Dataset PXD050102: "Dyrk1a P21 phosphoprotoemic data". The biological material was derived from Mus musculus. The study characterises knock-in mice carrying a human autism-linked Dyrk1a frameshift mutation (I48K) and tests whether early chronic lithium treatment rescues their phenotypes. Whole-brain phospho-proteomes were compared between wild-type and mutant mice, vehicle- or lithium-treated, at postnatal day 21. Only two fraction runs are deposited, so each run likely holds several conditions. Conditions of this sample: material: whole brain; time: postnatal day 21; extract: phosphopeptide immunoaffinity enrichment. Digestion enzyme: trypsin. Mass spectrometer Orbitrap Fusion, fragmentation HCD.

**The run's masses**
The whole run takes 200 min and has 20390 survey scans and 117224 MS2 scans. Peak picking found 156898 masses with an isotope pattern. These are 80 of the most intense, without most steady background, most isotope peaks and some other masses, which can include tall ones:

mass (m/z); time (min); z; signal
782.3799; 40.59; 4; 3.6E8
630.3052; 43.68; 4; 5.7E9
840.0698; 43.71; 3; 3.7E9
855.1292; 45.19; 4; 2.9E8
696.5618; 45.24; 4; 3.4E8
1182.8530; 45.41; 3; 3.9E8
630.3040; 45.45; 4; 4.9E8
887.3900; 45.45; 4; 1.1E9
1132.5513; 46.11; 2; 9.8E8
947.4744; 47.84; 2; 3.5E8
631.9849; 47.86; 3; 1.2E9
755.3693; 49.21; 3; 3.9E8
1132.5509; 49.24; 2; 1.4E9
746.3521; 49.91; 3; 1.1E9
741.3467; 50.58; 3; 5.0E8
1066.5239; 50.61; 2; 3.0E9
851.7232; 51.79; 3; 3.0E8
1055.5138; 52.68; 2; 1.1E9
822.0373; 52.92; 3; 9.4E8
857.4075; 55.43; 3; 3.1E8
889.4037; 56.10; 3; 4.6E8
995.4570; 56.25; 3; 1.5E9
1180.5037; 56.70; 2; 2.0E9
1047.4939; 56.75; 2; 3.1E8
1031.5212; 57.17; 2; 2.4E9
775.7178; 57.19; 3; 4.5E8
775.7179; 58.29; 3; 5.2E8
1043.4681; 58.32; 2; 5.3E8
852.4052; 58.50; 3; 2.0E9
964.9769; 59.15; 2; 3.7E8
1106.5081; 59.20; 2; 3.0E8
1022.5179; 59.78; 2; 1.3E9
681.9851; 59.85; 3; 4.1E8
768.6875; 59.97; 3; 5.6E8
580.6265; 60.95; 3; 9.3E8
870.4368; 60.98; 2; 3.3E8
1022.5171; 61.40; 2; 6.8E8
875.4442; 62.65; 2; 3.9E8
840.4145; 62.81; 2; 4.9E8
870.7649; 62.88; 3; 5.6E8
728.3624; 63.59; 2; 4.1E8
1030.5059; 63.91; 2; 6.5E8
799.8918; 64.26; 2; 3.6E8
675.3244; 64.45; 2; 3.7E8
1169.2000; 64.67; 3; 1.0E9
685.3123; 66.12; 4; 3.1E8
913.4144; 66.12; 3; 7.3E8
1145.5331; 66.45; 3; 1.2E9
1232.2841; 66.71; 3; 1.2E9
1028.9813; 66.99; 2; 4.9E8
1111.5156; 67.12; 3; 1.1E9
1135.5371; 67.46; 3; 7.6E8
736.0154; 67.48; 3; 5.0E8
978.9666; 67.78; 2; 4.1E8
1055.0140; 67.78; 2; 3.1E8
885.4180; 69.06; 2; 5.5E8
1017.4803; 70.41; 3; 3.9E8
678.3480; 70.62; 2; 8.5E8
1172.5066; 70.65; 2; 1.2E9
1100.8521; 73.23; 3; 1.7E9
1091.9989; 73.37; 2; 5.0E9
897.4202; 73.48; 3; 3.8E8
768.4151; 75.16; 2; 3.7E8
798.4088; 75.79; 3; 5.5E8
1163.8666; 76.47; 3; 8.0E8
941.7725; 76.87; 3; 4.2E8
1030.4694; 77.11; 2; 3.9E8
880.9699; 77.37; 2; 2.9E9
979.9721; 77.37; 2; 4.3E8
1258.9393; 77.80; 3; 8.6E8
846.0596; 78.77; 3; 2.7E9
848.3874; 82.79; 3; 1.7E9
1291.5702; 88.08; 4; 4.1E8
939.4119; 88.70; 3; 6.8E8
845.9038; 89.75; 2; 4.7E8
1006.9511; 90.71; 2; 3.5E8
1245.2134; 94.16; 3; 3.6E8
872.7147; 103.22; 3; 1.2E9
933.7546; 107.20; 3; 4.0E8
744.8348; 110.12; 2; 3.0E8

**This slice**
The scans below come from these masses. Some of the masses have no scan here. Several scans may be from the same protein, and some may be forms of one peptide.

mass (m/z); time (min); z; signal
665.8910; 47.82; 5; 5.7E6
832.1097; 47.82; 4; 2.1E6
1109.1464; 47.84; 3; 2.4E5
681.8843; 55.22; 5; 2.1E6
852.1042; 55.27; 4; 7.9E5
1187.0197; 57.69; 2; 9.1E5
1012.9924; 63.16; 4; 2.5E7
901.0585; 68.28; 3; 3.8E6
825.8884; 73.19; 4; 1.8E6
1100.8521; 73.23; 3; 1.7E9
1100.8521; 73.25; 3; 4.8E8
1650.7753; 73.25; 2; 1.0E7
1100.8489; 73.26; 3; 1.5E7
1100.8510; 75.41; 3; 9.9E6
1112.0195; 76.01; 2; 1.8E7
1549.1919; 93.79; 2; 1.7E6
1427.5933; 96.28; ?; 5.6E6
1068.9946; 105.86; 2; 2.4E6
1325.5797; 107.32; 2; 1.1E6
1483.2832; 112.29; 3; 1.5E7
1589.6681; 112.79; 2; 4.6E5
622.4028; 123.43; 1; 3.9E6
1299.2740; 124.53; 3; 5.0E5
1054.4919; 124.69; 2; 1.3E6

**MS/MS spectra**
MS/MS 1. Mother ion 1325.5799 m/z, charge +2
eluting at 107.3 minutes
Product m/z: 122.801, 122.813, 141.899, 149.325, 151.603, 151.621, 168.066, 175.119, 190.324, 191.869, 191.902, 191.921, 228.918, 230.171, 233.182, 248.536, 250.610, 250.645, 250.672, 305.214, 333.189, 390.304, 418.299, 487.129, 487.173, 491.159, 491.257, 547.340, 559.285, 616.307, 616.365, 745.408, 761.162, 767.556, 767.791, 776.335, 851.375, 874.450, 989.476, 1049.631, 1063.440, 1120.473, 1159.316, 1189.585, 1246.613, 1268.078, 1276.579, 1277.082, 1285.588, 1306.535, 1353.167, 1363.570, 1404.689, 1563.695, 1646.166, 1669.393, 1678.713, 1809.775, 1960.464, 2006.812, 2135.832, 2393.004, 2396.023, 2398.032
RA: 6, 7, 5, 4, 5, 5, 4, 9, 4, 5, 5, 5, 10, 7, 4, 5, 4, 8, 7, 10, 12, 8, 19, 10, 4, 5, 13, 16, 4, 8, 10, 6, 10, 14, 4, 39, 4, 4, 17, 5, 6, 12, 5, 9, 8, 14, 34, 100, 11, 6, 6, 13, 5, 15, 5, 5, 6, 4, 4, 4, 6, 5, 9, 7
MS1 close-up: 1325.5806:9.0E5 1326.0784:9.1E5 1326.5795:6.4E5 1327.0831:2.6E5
Peak identities:
y1 +R	175.119
y3 +AS	333.189
y5 +PE	559.285
y6 +G	616.307
y7 +C[+57.0215]	776.335
y10 +TAD	1063.440
y11 +G	1120.473
y12 +W	1306.535
y13 +G	1363.570
y15 +SI	1563.695
y16 +D	1678.713
b1 +[+304.2071]-L	418.299
b2 +E	547.340
b3-H3PO4	616.365
b4-H3PO4	745.408
b5-H3PO4	874.450
b6-H3PO4	989.476
b8-H3PO4	1189.585
b9-H3PO4	1246.613
a1	390.304
parent-H3PO4 2+	1276.579
cleaved tag	305.214
parent-H3PO4 2+ iso1	1277.082
Candidate peptides:
1) [+304.2071]-LES[+79.9663]EEDSIGWGTADC[+57.0215]GPEASR (99%)
Source protein: Mitogen-activated protein kinase kinase kinase 4 (Map3k4, O08648)

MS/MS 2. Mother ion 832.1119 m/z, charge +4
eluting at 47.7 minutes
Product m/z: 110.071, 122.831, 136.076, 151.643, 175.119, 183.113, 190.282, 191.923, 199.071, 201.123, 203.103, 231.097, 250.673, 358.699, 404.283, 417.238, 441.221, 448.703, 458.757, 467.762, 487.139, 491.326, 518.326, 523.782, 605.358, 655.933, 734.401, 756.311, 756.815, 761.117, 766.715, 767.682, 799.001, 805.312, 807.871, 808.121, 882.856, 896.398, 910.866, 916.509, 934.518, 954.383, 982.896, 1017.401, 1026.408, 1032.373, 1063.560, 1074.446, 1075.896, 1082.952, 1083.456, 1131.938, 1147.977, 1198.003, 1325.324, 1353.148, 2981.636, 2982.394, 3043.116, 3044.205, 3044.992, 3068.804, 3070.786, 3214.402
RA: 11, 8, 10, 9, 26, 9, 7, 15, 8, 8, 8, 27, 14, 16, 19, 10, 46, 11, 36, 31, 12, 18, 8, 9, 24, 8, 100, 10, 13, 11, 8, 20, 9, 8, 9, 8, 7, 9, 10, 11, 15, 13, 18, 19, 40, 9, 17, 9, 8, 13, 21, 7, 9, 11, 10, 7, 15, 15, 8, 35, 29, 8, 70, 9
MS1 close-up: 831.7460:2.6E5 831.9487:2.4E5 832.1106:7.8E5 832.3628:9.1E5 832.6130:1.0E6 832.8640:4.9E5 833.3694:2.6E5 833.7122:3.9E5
Peak identities:
y1 +R	175.119
y3 +HE	441.221
y19 2+	1131.938
b1 +[+304.2071]-V	404.283
b3 +GG	518.326
b4 +S	605.358
b5 +E	734.401
b7 +VT	934.518
b8 +E	1063.560
y7-H3PO4	896.398
y7-H3PO4 2+	448.703
y12-H3PO4 2+	756.311
y15-H3PO4 2+	910.866
y16-H3PO4 2+	954.383
y17-H3PO4 2+	982.896
y18-H3PO4 2+	1026.408
y19-H3PO4 2+	1082.952
y21-H3PO4 2+	1198.003
b7-H2O	916.509
internal VT-H2O	183.113
internal VT	201.123
internal TE-CO	203.103
internal TE	231.097
immonium H	110.071
immonium Y	136.076
y12-H3PO4 2+ iso1	756.815
y19-H3PO4 2+ iso1	1083.456
Candidate peptides:
1) [+304.2071]-VGGSEVTELSGSGHDSSYYDDRS[+79.9663]DHER (95%)
Source protein: Bromodomain-containing protein 9 (Brd9, Q3UQU0)

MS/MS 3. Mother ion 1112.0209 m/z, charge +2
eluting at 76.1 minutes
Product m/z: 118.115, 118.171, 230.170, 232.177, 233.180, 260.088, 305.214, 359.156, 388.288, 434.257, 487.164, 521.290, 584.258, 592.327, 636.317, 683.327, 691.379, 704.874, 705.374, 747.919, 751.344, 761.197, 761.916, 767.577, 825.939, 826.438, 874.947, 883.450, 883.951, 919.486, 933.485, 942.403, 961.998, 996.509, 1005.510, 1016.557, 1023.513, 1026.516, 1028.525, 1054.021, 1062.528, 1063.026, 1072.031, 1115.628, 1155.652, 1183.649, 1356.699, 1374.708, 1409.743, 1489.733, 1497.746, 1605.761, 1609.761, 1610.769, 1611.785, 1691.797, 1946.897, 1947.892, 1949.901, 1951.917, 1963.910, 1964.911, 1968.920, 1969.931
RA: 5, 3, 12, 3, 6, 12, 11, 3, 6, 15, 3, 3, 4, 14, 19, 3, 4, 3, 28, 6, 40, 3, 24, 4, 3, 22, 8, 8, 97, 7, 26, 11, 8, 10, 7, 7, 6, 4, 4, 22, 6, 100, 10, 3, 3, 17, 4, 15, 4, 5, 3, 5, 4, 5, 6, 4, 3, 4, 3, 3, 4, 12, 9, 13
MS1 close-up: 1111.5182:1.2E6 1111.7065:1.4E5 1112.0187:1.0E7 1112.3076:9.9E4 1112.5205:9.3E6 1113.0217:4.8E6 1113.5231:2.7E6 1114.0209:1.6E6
Peak identities:
b1 +[+304.2071]-E	434.257
b2 +S	521.290
b3 +D	636.317
b4 +D	751.344
b5 +K[+304.2071]	1183.649
b7 +PE	1409.743
b7 2+	705.374
b8 2+ +I	761.916
b9 2+ +E	826.438
b10 2+ +D	883.951
b11 2+ +V	933.485
b12 2+ +G	961.998
y3-H3PO4	260.088
y4-H3PO4	359.156
y9-H3PO4	942.403
y10-H3PO4	1374.708
y11-H3PO4	1489.733
y13-H3PO4	1691.797
b10-H2O 2+	874.947
b13-H3PO4 2+	996.509
a5	1155.652
parent-H3PO4 2+	1063.026
internal PEIED	584.258
internal PEIEDV	683.327
cleaved tag	305.214
Candidate peptides:
1) [+304.2071]-ESDDK[+304.2071]PEIEDVGS[+79.9663]D (99%)
Source protein: Heat shock protein HSP 90-alpha (Hsp90aa1, P07901)

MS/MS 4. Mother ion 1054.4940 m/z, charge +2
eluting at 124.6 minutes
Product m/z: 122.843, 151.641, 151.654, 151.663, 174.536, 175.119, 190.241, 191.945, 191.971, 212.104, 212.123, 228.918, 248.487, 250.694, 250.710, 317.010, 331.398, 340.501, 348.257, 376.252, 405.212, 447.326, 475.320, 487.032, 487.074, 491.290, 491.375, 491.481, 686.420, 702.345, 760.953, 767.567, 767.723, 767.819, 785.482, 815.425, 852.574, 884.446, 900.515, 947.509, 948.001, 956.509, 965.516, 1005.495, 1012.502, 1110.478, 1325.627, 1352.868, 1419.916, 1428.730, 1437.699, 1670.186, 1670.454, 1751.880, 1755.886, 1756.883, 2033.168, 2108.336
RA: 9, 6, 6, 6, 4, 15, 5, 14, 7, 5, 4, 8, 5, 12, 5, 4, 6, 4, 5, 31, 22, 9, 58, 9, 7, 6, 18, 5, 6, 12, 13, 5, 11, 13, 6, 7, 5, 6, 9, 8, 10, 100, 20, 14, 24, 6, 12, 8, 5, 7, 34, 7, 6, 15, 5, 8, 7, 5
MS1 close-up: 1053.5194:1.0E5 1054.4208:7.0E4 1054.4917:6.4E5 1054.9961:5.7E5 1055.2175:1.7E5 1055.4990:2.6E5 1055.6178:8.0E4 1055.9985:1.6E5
Peak identities:
y1 +R	175.119
y3 +TE	405.212
b1 +[+304.2071]-A	376.252
b2 +V	475.320
b4 +PN	686.420
b5 +V	785.482
b6 +D	900.515
y6-H3PO4	702.345
y7-H3PO4	815.425
y10-H3PO4	1110.478
a1	348.257
a2	447.326
parent-H3PO4 2+	1005.495
Candidate peptides:
1) [+304.2071]-AVPNVDAGS[+79.9663]IIS[+79.9663]DTER (99%)
Source protein: Neurobeachin (Nbea, Q9EPN1)

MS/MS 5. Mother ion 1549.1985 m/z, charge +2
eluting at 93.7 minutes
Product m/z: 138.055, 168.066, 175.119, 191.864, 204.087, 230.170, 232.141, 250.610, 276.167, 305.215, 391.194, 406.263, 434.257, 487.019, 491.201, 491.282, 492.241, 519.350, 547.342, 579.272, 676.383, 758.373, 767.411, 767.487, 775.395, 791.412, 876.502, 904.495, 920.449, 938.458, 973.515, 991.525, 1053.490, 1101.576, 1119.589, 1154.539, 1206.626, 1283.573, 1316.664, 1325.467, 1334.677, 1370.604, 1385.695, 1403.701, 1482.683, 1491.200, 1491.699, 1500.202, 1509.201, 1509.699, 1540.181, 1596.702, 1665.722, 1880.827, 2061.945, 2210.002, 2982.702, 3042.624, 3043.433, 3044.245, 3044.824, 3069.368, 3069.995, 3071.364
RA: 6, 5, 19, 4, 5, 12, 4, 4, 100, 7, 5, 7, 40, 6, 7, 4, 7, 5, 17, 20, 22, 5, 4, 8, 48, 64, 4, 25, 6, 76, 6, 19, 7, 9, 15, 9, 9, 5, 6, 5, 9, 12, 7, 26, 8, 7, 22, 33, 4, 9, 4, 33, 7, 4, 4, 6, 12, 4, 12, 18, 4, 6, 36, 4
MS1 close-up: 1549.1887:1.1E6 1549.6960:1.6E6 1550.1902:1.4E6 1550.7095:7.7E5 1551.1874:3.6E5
Peak identities:
y1 +R	175.119
y2 +T	276.167
y3 +D	391.194
y4 +T	492.241
y5 +S	579.272
y7 +PV	775.395
y8 +Y	938.458
y9 +D	1053.490
y10 +T	1154.539
y11 +E	1283.573
y12 +S	1370.604
y14 +PE	1596.702
b1 +[+304.2071]-E	434.257
b2 +I	547.342
b3 +E	676.383
b4 +D	791.412
b5 +L	904.495
b6 +S	991.525
b7 +Q	1119.589
b8 +S	1206.626
b9 +Q	1334.677
y7-NH3	758.373
y8-H2O	920.449
y15-H3PO4	1665.722
y17-H3PO4	1880.827
b6-H2O	973.515
b7-H2O	1101.576
b9-H2O	1316.664
b10-H3PO4	1403.701
b16-H3PO4	2061.945
a1	406.263
a2	519.350
a5	876.502
parent-H3PO4 2+	1500.202
parent-H2O 2+	1540.181
cleaved tag	305.215
Candidate peptides:
1) [+304.2071]-EIEDLSQSQS[+79.9663]PESETDYPVSTDTR (99%)
Source protein: Neurobeachin (Nbea, Q9EPN1)

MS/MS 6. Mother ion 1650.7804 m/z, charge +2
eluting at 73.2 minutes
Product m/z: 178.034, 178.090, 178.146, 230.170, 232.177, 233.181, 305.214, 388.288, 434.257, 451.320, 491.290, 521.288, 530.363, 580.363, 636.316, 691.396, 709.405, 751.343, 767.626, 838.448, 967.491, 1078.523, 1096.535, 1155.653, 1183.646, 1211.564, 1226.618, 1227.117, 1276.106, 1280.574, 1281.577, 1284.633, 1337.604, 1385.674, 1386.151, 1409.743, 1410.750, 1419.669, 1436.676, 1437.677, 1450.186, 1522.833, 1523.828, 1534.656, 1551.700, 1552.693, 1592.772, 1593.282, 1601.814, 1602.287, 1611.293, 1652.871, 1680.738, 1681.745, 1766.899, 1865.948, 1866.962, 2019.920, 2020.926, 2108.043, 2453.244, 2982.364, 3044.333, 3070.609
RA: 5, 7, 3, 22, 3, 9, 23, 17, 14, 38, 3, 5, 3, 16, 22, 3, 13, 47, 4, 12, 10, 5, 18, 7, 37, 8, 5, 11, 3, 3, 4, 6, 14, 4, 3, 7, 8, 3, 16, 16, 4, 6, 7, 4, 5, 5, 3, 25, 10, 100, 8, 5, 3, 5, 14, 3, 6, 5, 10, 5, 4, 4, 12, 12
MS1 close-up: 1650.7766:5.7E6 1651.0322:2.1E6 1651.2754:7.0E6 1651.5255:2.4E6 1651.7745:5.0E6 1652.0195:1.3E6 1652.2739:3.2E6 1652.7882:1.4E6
Compared with scan 3, the neutral mass is about 1077.52 Da heavier. Recurring here: that scan's b1, b2, b3, b4, b5 and b7.
Peak identities:
y1 +K[+304.2071]	451.320
y2 +E	580.363
y3 +E	709.405
y4 +E	838.448
y5 +E	967.491
y6 +E	1096.535
y7 +D	1211.564
y10 +VGS[+79.9663]	1534.656
b1 +[+304.2071]-E	434.257
b2 +S	521.288
b3 +D	636.316
b4 +D	751.343
b5 +K[+304.2071]	1183.646
b7 +PE	1409.743
b8 +I	1522.833
b10 +ED	1766.899
b11 +V	1865.948
y3-H2O	691.396
y6-H2O	1078.523
y8-H3PO4	1280.574
y9-H3PO4	1337.604
y10-H3PO4	1436.676
y11-H3PO4	1551.700
y12-H3PO4	1680.738
y15-H3PO4	2019.920
y16-H3PO4 2+	1226.618
a5	1155.653
internal K[+304.2071]P	530.363
cleaved tag	305.214
y16-H3PO4 2+ iso1	1227.117
y8-H3PO4 iso1	1281.577
b7 iso1	1410.750
y10-H3PO4 iso1	1437.677
b8 iso1	1523.828
y11-H3PO4 iso1	1552.693
y12-H3PO4 iso1	1681.745
b11 iso1	1866.962
y15-H3PO4 iso1	2020.926
Candidate peptides:
1) [+304.2071]-ESDDK[+304.2071]PEIEDVGS[+79.9663]DEEEEEK[+304.2071] (99%)
Source protein: Heat shock protein HSP 90-alpha (Hsp90aa1, P07901)

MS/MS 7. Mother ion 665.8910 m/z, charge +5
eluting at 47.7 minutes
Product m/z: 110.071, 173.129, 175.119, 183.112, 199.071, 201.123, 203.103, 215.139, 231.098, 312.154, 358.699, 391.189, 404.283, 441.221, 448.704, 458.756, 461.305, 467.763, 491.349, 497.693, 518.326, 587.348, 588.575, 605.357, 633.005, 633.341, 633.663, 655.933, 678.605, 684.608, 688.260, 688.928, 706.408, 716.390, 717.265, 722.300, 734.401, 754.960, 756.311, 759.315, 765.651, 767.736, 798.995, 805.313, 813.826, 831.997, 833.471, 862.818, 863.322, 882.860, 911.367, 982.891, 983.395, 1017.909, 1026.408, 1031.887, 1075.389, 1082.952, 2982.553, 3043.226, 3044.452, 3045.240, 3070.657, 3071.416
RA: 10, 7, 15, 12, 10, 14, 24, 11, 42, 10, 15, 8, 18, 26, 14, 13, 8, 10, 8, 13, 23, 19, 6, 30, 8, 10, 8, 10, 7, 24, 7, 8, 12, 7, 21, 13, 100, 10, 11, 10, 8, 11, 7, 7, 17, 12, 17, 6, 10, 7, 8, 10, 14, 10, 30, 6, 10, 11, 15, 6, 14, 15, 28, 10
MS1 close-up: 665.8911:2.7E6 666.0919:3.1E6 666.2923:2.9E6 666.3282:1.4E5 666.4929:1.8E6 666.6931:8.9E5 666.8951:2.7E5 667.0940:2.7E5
The same neutral mass as scan 2, in a different charge state and at about the same time. The peaks in common include scan 2's b1, b3, b4, b5, y1 and y3.
Peak identities:
y1 +R	175.119
y3 +HE	441.221
y7 2+	497.693
y13 2+	862.818
y17 2+	1031.887
y17 3+	688.260
y18 2+ +S	1075.389
y18 3+	717.265
y19 3+ +L	754.960
b1 +[+304.2071]-V	404.283
b2 +G	461.305
b3 +G	518.326
b4 +S	605.357
b5 +E	734.401
b6 +V	833.471
y6-H3PO4 2+	391.189
y7-H3PO4 2+	448.704
y12-H3PO4 2+	756.311
y13-H3PO4 2+	813.826
y17-H3PO4 2+	982.891
y18-H3PO4 2+	1026.408
y19-H3PO4 2+	1082.952
b4-H2O	587.348
b5-H2O	716.390
a5	706.408
internal VT-CO	173.129
internal VT-H2O	183.112
internal VT	201.123
internal TE-CO	203.103
internal TE	231.098
immonium H	110.071
y13 2+ iso1	863.322
y17-H3PO4 2+ iso1	983.395
Candidate peptides:
1) [+304.2071]-VGGSEVTELSGSGHDSSYYDDRS[+79.9663]DHER (99%)
Source protein: Bromodomain-containing protein 9 (Brd9, Q3UQU0)

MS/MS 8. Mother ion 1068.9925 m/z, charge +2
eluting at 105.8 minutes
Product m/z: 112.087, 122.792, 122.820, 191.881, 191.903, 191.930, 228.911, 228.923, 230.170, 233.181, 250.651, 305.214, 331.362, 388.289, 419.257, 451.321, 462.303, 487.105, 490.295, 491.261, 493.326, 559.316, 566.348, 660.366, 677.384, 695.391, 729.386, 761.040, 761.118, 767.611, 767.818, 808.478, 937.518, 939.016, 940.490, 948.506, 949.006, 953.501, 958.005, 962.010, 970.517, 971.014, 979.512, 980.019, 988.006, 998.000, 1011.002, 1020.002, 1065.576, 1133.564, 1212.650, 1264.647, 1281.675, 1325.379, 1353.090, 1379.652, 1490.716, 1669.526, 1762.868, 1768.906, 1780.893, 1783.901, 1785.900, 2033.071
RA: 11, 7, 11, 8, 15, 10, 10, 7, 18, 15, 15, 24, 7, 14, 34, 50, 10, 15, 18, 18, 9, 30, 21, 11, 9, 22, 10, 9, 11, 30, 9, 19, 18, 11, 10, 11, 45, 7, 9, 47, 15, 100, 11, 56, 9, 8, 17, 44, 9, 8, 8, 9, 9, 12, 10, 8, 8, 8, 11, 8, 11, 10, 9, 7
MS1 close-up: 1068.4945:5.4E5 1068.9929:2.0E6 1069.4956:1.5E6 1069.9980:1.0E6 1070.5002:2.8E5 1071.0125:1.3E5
Peak identities:
y1 +K[+304.2071]	451.321
y2 +D	566.348
y3 +E	695.391
y4 +L	808.478
y5 +E	937.518
y6 +Q	1065.576
y7 +F	1212.650
y8 +S[+79.9663]	1379.652
b1 +[+304.2071]-N	419.257
b2 +A	490.295
y3-H2O	677.384
y8-H3PO4	1281.675
b3-H3PO4	559.316
b4-H3PO4	660.366
a2	462.303
parent-H3PO4 2+	1020.002
cleaved tag	305.214
Candidate peptides:
1) [+304.2071]-NAS[+79.9663]TS[+79.9663]FQELEDK[+304.2071] (85%)
2) [+304.2071]-NAST[+79.9663]S[+79.9663]FQELEDK[+304.2071] (10%)
Source protein: DnaJ homolog subfamily C member 2 (Dnajc2, P54103)

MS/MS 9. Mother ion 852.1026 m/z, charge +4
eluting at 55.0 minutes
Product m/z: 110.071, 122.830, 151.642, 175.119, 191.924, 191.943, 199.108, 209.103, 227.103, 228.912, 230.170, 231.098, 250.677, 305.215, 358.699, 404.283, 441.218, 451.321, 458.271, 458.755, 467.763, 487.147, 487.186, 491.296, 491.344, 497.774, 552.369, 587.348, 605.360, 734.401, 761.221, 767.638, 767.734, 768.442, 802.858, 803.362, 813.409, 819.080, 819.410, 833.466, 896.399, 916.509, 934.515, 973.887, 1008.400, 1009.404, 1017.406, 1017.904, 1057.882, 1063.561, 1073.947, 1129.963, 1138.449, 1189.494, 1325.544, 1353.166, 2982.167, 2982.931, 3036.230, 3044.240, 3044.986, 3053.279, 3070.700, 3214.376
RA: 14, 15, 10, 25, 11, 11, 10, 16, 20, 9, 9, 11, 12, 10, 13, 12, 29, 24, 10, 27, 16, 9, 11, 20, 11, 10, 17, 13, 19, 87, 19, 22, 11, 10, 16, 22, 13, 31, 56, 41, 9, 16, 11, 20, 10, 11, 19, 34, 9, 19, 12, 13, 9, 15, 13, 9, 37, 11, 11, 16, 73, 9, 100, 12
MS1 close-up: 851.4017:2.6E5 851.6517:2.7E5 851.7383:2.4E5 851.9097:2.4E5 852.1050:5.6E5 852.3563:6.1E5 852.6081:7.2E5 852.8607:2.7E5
Peak identities:
y1 +R	175.119
y3 +HE	441.218
b1 +[+304.2071]-V	404.283
b4 +GGS	605.360
b5 +E	734.401
b6 +V	833.466
b7 +T	934.515
b8 +E	1063.561
y7-H3PO4	896.399
b4-H2O	587.348
b7-H2O	916.509
immonium H	110.071
cleaved tag	305.215
Candidate peptides:
1) [+304.2071]-VGGSEVTELSGSGHDS[+79.9663]SYYDDRS[+79.9663]DHER (10%)
2) [+304.2071]-VGGSEVTELSGS[+79.9663]GHDSSYYDDRS[+79.9663]DHER (10%)
3) [+304.2071]-VGGSEVTELSGSGHDSS[+79.9663]YYDDRS[+79.9663]DHER (10%)
4) [+304.2071]-VGGSEVTELS[+79.9663]GSGHDSSYYDDRS[+79.9663]DHER (10%)
Source protein: Bromodomain-containing protein 9 (Brd9, Q3UQU0), if the peptide is right

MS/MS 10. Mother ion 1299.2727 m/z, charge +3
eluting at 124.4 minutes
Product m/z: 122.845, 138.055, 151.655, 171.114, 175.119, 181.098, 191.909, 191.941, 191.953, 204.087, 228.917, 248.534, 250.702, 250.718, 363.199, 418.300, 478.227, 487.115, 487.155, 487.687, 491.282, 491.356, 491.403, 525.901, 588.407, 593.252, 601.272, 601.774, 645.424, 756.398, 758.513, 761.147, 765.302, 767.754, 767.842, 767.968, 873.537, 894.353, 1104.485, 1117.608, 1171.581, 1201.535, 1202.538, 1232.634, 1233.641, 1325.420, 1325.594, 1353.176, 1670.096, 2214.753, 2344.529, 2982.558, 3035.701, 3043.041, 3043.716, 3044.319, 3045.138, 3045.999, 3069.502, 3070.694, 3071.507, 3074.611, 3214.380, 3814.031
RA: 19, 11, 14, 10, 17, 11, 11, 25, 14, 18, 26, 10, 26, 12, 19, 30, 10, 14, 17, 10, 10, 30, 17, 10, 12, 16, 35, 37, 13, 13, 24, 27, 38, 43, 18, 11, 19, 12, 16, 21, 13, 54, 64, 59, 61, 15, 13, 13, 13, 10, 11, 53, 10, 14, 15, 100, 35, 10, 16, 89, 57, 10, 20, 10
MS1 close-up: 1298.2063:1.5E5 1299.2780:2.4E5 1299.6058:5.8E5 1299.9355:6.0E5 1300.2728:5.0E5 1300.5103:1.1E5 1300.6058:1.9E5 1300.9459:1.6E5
Peak identities:
y1 +R	175.119
y3 +TS	363.199
y4 +D	478.227
y5 +D	593.252
y7 +GD	765.302
y8 +E	894.353
y10 +PL	1104.485
y11 +P	1201.535
y11 2+	601.272
b1 +[+304.2071]-L	418.300
b3 +GL	588.407
b4 +G	645.424
b5 +I	758.513
b6 +D	873.537
b8 +ED	1117.608
b9 +D	1232.634
y11 2+ iso1	601.774
y11 iso1	1202.538
b9 iso1	1233.641
Candidate peptides:
1) [+304.2071]-LGLGIDEDDPTVDDTSAAVTEEM[+15.9949]PPLEGDDDTSR (90%)
Source protein: Heat shock protein HSP 90-alpha (Hsp90aa1, P07901)

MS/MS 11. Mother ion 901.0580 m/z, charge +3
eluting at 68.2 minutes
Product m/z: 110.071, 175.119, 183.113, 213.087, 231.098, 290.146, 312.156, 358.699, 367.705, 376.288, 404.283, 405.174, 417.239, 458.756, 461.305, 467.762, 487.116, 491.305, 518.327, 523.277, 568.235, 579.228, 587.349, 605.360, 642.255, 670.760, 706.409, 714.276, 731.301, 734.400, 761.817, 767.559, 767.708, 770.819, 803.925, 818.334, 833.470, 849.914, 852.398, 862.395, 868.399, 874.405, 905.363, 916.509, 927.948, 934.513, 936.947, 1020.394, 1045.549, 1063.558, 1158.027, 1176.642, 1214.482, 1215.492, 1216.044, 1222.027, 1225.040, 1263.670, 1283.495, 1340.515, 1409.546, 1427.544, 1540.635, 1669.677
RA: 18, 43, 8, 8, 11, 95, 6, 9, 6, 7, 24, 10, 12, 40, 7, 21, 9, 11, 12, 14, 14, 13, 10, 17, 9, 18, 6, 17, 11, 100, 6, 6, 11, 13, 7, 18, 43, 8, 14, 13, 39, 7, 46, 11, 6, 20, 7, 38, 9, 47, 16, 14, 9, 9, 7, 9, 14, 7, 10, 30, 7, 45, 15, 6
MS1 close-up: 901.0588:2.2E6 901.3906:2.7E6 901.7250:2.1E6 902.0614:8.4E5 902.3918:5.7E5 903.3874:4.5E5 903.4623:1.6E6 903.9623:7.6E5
Against scan 2, this peptide measures about 624.27 Da lighter. The peaks in common include scan 2's b1, b3, b4, b5, b7, b8 and y1.
Peak identities:
y1 +R	175.119
y2 +D	290.146
y3 +D	405.174
y4 +Y	568.235
y5 +Y	731.301
y6 +S	818.334
y7 +S	905.363
y8 +D	1020.394
y9 2+ +H	579.228
y10 +G	1214.482
b1 +[+304.2071]-V	404.283
b2 +G	461.305
b3 +G	518.327
b4 +S	605.360
b5 +E	734.400
b6 +V	833.470
b7 +T	934.513
b8 +E	1063.558
b9 +L	1176.642
b10 +S	1263.670
y5-NH3	714.276
y11-H3PO4	1283.495
y11-H3PO4 2+	642.255
y12-H3PO4	1340.515
y12-H3PO4 2+	670.760
y13-H3PO4	1427.544
y14-H3PO4	1540.635
y14-H3PO4 2+	770.819
y15-H3PO4	1669.677
b4-H2O	587.349
b7-H2O	916.509
b8-H2O	1045.549
b15-H3PO4 2+	849.914
b17-H3PO4 2+	936.947
a1	376.288
a5	706.409
parent-H3PO4 3+	868.399
internal TE-H2O	213.087
internal TE	231.098
immonium H	110.071
y10 iso1	1215.492
Candidate peptides:
1) [+304.2071]-VGGSEVTELSGS[+79.9663]GHDSSYYDDR (99%)
Source protein: Bromodomain-containing protein 9 (Brd9, Q3UQU0)

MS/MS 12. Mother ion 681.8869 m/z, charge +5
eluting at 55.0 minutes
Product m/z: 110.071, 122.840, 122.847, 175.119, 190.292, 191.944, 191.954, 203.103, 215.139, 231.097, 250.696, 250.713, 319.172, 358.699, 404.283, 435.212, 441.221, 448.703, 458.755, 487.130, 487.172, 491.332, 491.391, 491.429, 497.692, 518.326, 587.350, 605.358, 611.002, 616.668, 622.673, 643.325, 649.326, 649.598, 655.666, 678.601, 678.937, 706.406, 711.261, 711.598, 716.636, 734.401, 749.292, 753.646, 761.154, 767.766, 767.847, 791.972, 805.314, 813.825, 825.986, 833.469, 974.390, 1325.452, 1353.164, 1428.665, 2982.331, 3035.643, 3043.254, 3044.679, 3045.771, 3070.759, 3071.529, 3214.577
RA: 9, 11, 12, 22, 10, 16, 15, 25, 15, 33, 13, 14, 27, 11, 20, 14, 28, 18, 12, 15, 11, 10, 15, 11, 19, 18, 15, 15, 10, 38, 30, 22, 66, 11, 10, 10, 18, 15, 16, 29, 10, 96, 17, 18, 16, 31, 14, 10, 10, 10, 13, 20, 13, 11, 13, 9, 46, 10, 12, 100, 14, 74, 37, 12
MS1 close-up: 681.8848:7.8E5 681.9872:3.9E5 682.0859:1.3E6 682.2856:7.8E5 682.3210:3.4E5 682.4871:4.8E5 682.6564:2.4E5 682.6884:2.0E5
Peak identities:
y1 +R	175.119
y3 +HE	441.221
y7 2+	497.692
b1 +[+304.2071]-V	404.283
b3 +GG	518.326
b4 +S	605.358
b5 +E	734.401
b6 +V	833.469
y7-H3PO4 2+	448.703
y13-H3PO4 2+	813.825
b4-H2O	587.350
a5	706.406
immonium H	110.071
Candidate peptides:
1) [+304.2071]-VGGSEVT[+79.9663]ELSGSGHDSSYYDDRS[+79.9663]DHER (40%)
2) [+304.2071]-VGGSEVTELSGS[+79.9663]GHDSSYYDDRS[+79.9663]DHER (25%)
3) [+304.2071]-VGGSEVTELS[+79.9663]GSGHDSSYYDDRS[+79.9663]DHER (25%)
Source protein: Bromodomain-containing protein 9 (Brd9, Q3UQU0)

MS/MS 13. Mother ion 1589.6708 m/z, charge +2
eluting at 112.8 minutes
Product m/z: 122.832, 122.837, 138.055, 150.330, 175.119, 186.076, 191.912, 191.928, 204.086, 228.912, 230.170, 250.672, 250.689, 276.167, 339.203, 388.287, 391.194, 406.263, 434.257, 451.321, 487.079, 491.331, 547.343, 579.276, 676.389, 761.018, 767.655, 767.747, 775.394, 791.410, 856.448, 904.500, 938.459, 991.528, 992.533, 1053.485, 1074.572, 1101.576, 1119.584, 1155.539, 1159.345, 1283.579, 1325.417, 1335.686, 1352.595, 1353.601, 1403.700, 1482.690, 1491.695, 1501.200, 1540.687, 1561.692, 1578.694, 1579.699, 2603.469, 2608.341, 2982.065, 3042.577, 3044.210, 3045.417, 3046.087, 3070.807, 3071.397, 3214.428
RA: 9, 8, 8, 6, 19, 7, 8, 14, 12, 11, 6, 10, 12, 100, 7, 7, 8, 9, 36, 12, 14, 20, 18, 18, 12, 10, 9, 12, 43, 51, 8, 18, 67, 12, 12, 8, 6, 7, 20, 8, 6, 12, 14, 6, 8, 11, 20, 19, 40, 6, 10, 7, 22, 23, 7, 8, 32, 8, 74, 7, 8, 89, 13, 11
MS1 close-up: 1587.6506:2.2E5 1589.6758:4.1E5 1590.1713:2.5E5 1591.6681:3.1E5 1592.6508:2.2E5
Peak identities:
y1 +R	175.119
y2 +T	276.167
y3 +D	391.194
y5 +ST	579.276
y7 +PV	775.394
y8 +Y	938.459
y9 +D	1053.485
y11 +ET	1283.579
b1 +[+304.2071]-E	434.257
b2 +I	547.343
b3 +E	676.389
b4 +D	791.410
b5 +L	904.500
b6 +S	991.528
b7 +Q	1119.584
y12-H3PO4	1352.595
y14-H3PO4	1578.694
b7-H2O	1101.576
b10-H3PO4	1403.700
a1	406.263
b6 iso1	992.533
y12-H3PO4 iso1	1353.601
y14-H3PO4 iso1	1579.699
Candidate peptides:
1) [+304.2071]-EIEDLSQSQS[+79.9663]PES[+79.9663]ETDYPVSTDTR isolated at M+1 (75%)
2) [+304.2071]-EIEDLSQS[+79.9663]QSPES[+79.9663]ETDYPVSTDTR isolated at M+1 (20%)
Source protein: Neurobeachin (Nbea, Q9EPN1)

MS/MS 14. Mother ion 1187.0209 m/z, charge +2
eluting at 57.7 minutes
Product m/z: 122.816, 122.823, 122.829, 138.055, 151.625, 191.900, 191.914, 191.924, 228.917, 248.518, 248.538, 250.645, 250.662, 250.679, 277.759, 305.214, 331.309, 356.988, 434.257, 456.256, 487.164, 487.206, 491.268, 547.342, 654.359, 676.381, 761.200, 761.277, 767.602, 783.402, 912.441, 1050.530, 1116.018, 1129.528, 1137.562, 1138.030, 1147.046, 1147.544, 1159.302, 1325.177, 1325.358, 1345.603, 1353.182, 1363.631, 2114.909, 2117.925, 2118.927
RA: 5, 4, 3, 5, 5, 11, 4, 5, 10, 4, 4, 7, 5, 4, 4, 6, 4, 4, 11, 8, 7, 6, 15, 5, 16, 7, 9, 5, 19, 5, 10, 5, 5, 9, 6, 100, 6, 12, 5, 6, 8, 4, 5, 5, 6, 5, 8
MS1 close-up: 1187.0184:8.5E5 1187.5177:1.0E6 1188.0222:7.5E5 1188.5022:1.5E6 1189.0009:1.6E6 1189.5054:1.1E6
Peak identities:
y4	456.256
y6 +PT	654.359
y7 +E	783.402
y8 +E	912.441
b1 +[+304.2071]-E	434.257
b2 +L	547.342
b3 +E	676.381
b7	1050.530
b10-H3PO4	1363.631
parent-H3PO4 2+	1138.030
cleaved tag	305.214
Candidate peptides:
1) [+304.2071]-ELESGTEES[+79.9663]DEEPTPSPR (85%)
Source protein: Mitogen-activated protein kinase kinase kinase 4 (Map3k4, O08648)

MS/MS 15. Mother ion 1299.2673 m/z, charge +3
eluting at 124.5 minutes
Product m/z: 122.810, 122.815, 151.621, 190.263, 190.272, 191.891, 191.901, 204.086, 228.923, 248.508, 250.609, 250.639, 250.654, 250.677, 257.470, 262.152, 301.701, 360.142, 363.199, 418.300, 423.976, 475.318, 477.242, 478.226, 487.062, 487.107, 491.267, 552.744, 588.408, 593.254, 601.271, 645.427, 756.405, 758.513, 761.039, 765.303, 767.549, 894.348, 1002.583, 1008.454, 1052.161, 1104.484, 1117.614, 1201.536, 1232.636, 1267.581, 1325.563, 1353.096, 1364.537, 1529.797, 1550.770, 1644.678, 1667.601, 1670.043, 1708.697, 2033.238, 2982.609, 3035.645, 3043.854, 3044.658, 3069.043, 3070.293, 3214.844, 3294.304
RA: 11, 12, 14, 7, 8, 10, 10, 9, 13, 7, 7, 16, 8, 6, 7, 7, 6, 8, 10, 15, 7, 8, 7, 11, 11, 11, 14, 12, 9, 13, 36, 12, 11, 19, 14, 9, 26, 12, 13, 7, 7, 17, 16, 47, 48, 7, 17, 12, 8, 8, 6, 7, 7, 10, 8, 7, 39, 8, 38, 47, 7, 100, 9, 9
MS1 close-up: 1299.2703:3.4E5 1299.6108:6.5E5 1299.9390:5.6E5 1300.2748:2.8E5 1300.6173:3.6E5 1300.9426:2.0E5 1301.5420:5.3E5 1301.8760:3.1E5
Same precursor as scan 10 and at about the same time. The peaks in common include scan 10's y3, y4, y5, y7, y8, y10, y11 and y11 2+.
Peak identities:
y2 +SR	262.152
y3 +T	363.199
y4 +D	478.226
y5 +D	593.254
y7 +GD	765.303
y8 +E	894.348
y10 +PL	1104.484
y10 2+	552.744
y11 +P	1201.536
y11 2+	601.271
b1 +[+304.2071]-L	418.300
b2 +G	475.318
b3 +L	588.408
b4 +G	645.427
b5 +I	758.513
b7 +DE	1002.583
b8 +D	1117.614
b9 +D	1232.636
b12 +PTV	1529.797
internal TEE	360.142
Candidate peptides:
1) [+304.2071]-LGLGIDEDDPTVDDTSAAVTEEM[+15.9949]PPLEGDDDTSR (99%)
Source protein: Heat shock protein HSP 90-alpha (Hsp90aa1, P07901)

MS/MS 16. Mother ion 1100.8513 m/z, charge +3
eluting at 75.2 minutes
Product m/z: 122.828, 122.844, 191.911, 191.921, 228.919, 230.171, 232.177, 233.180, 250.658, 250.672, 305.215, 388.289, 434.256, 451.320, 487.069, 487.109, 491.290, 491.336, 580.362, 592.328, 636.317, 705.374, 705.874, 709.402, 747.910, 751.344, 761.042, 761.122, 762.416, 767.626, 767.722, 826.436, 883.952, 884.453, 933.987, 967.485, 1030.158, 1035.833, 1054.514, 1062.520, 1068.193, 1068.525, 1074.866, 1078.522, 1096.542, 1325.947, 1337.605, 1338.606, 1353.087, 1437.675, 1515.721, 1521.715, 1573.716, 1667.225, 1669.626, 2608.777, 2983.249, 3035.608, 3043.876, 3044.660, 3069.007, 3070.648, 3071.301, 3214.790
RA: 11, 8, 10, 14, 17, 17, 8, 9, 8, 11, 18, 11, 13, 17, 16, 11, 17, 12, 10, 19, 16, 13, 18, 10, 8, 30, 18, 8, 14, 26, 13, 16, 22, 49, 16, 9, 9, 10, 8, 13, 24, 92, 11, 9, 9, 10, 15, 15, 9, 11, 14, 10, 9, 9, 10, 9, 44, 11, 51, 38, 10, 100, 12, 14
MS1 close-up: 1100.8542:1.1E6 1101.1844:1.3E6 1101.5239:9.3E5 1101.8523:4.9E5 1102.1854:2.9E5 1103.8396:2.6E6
The same neutral mass as scan 6, in a different charge state, but 2 min later. The peaks in common include scan 6's b1, b3, b4, y1, y2, y3, y5 and y6.
Peak identities:
y1 +K[+304.2071]	451.320
y2 +E	580.362
y3 +E	709.402
y5 +EE	967.485
y6 +E	1096.542
b1 +[+304.2071]-E	434.256
b3 +SD	636.317
b4 +D	751.344
b5 2+ +K[+304.2071]	592.328
b7 2+ +PE	705.374
b9 2+ +IE	826.436
b10 2+ +D	883.952
y6-H2O	1078.522
y9-H3PO4	1337.605
parent-H3PO4 3+	1068.193
cleaved tag	305.215
b7 2+ iso1	705.874
y9-H3PO4 iso1	1338.606
Candidate peptides:
1) [+304.2071]-ESDDK[+304.2071]PEIEDVGS[+79.9663]DEEEEEK[+304.2071] (99%)
Source protein: Heat shock protein HSP 90-alpha (Hsp90aa1, P07901)

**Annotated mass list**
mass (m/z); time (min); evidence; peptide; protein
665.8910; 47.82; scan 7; [+304.2071]-VGGSEVTELSGSGHDSSYYDDRS[+79.9663]DHER; Brd9
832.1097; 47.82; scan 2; [+304.2071]-VGGSEVTELSGSGHDSSYYDDRS[+79.9663]DHER; Brd9
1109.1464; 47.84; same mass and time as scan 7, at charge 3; [+304.2071]-VGGSEVTELSGSGHDSSYYDDRS[+79.9663]DHER; Brd9
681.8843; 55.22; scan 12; [+304.2071]-VGGSEVT[+79.9663]ELSGSGHDSSYYDDRS[+79.9663]DHER (site uncertain); Brd9
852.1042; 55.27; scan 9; [+304.2071]-VGGSEVTELSGSGHDS[+79.9663]SYYDDRS[+79.9663]DHER (only a guess); Brd9, if the peptide is right
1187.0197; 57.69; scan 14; [+304.2071]-ELESGTEES[+79.9663]DEEPTPSPR; Map3k4
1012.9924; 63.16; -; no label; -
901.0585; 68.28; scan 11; [+304.2071]-VGGSEVTELSGS[+79.9663]GHDSSYYDDR; Brd9
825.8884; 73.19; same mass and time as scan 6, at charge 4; [+304.2071]-ESDDK[+304.2071]PEIEDVGS[+79.9663]DEEEEEK[+304.2071]; Hsp90aa1
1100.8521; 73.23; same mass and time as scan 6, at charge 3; [+304.2071]-ESDDK[+304.2071]PEIEDVGS[+79.9663]DEEEEEK[+304.2071]; Hsp90aa1
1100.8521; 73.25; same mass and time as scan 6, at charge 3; [+304.2071]-ESDDK[+304.2071]PEIEDVGS[+79.9663]DEEEEEK[+304.2071]; Hsp90aa1
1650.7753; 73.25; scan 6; [+304.2071]-ESDDK[+304.2071]PEIEDVGS[+79.9663]DEEEEEK[+304.2071]; Hsp90aa1
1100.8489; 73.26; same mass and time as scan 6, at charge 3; [+304.2071]-ESDDK[+304.2071]PEIEDVGS[+79.9663]DEEEEEK[+304.2071]; Hsp90aa1
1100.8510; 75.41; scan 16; [+304.2071]-ESDDK[+304.2071]PEIEDVGS[+79.9663]DEEEEEK[+304.2071]; Hsp90aa1
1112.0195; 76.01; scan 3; [+304.2071]-ESDDK[+304.2071]PEIEDVGS[+79.9663]D; Hsp90aa1
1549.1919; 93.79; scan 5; [+304.2071]-EIEDLSQSQS[+79.9663]PESETDYPVSTDTR; Nbea
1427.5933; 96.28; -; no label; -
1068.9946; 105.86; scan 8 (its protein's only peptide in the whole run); [+304.2071]-NAS[+79.9663]TS[+79.9663]FQELEDK[+304.2071] (site uncertain); Dnajc2 (rests on one peptide)
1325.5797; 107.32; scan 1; [+304.2071]-LES[+79.9663]EEDSIGWGTADC[+57.0215]GPEASR; Map3k4
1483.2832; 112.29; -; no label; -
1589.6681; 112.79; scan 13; [+304.2071]-EIEDLSQSQS[+79.9663]PES[+79.9663]ETDYPVSTDTR isolated at M+1 (site uncertain); Nbea
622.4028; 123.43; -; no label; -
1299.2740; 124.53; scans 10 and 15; [+304.2071]-LGLGIDEDDPTVDDTSAAVTEEM[+15.9949]PPLEGDDDTSR; Hsp90aa1
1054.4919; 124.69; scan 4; [+304.2071]-AVPNVDAGS[+79.9663]IIS[+79.9663]DTER; Nbea

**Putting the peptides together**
- Scans 1 and 14: 2 peptides of Mitogen-activated protein kinase kinase kinase 4 (Map3k4, O08648). These scans cover residues 446-463 and 490-510 of its 1597 residues.
- Scans 2, 7, 11 and 12: 2 peptides of Bromodomain-containing protein 9 (Brd9, Q3UQU0). These scans cover residues 34-60 of its 596 residues. Scan 9 may belong here too.
- Scans 3, 6, 10, 15 and 16: 3 peptides of Heat shock protein HSP 90-alpha (Hsp90aa1, P07901). These scans cover residues 251-270 and 695-728 of its 733 residues.
- Scans 4, 5 and 13: 2 peptides of Neurobeachin (Nbea, Q9EPN1). These scans cover residues 992-1015 and 1241-1256 of its 2936 residues.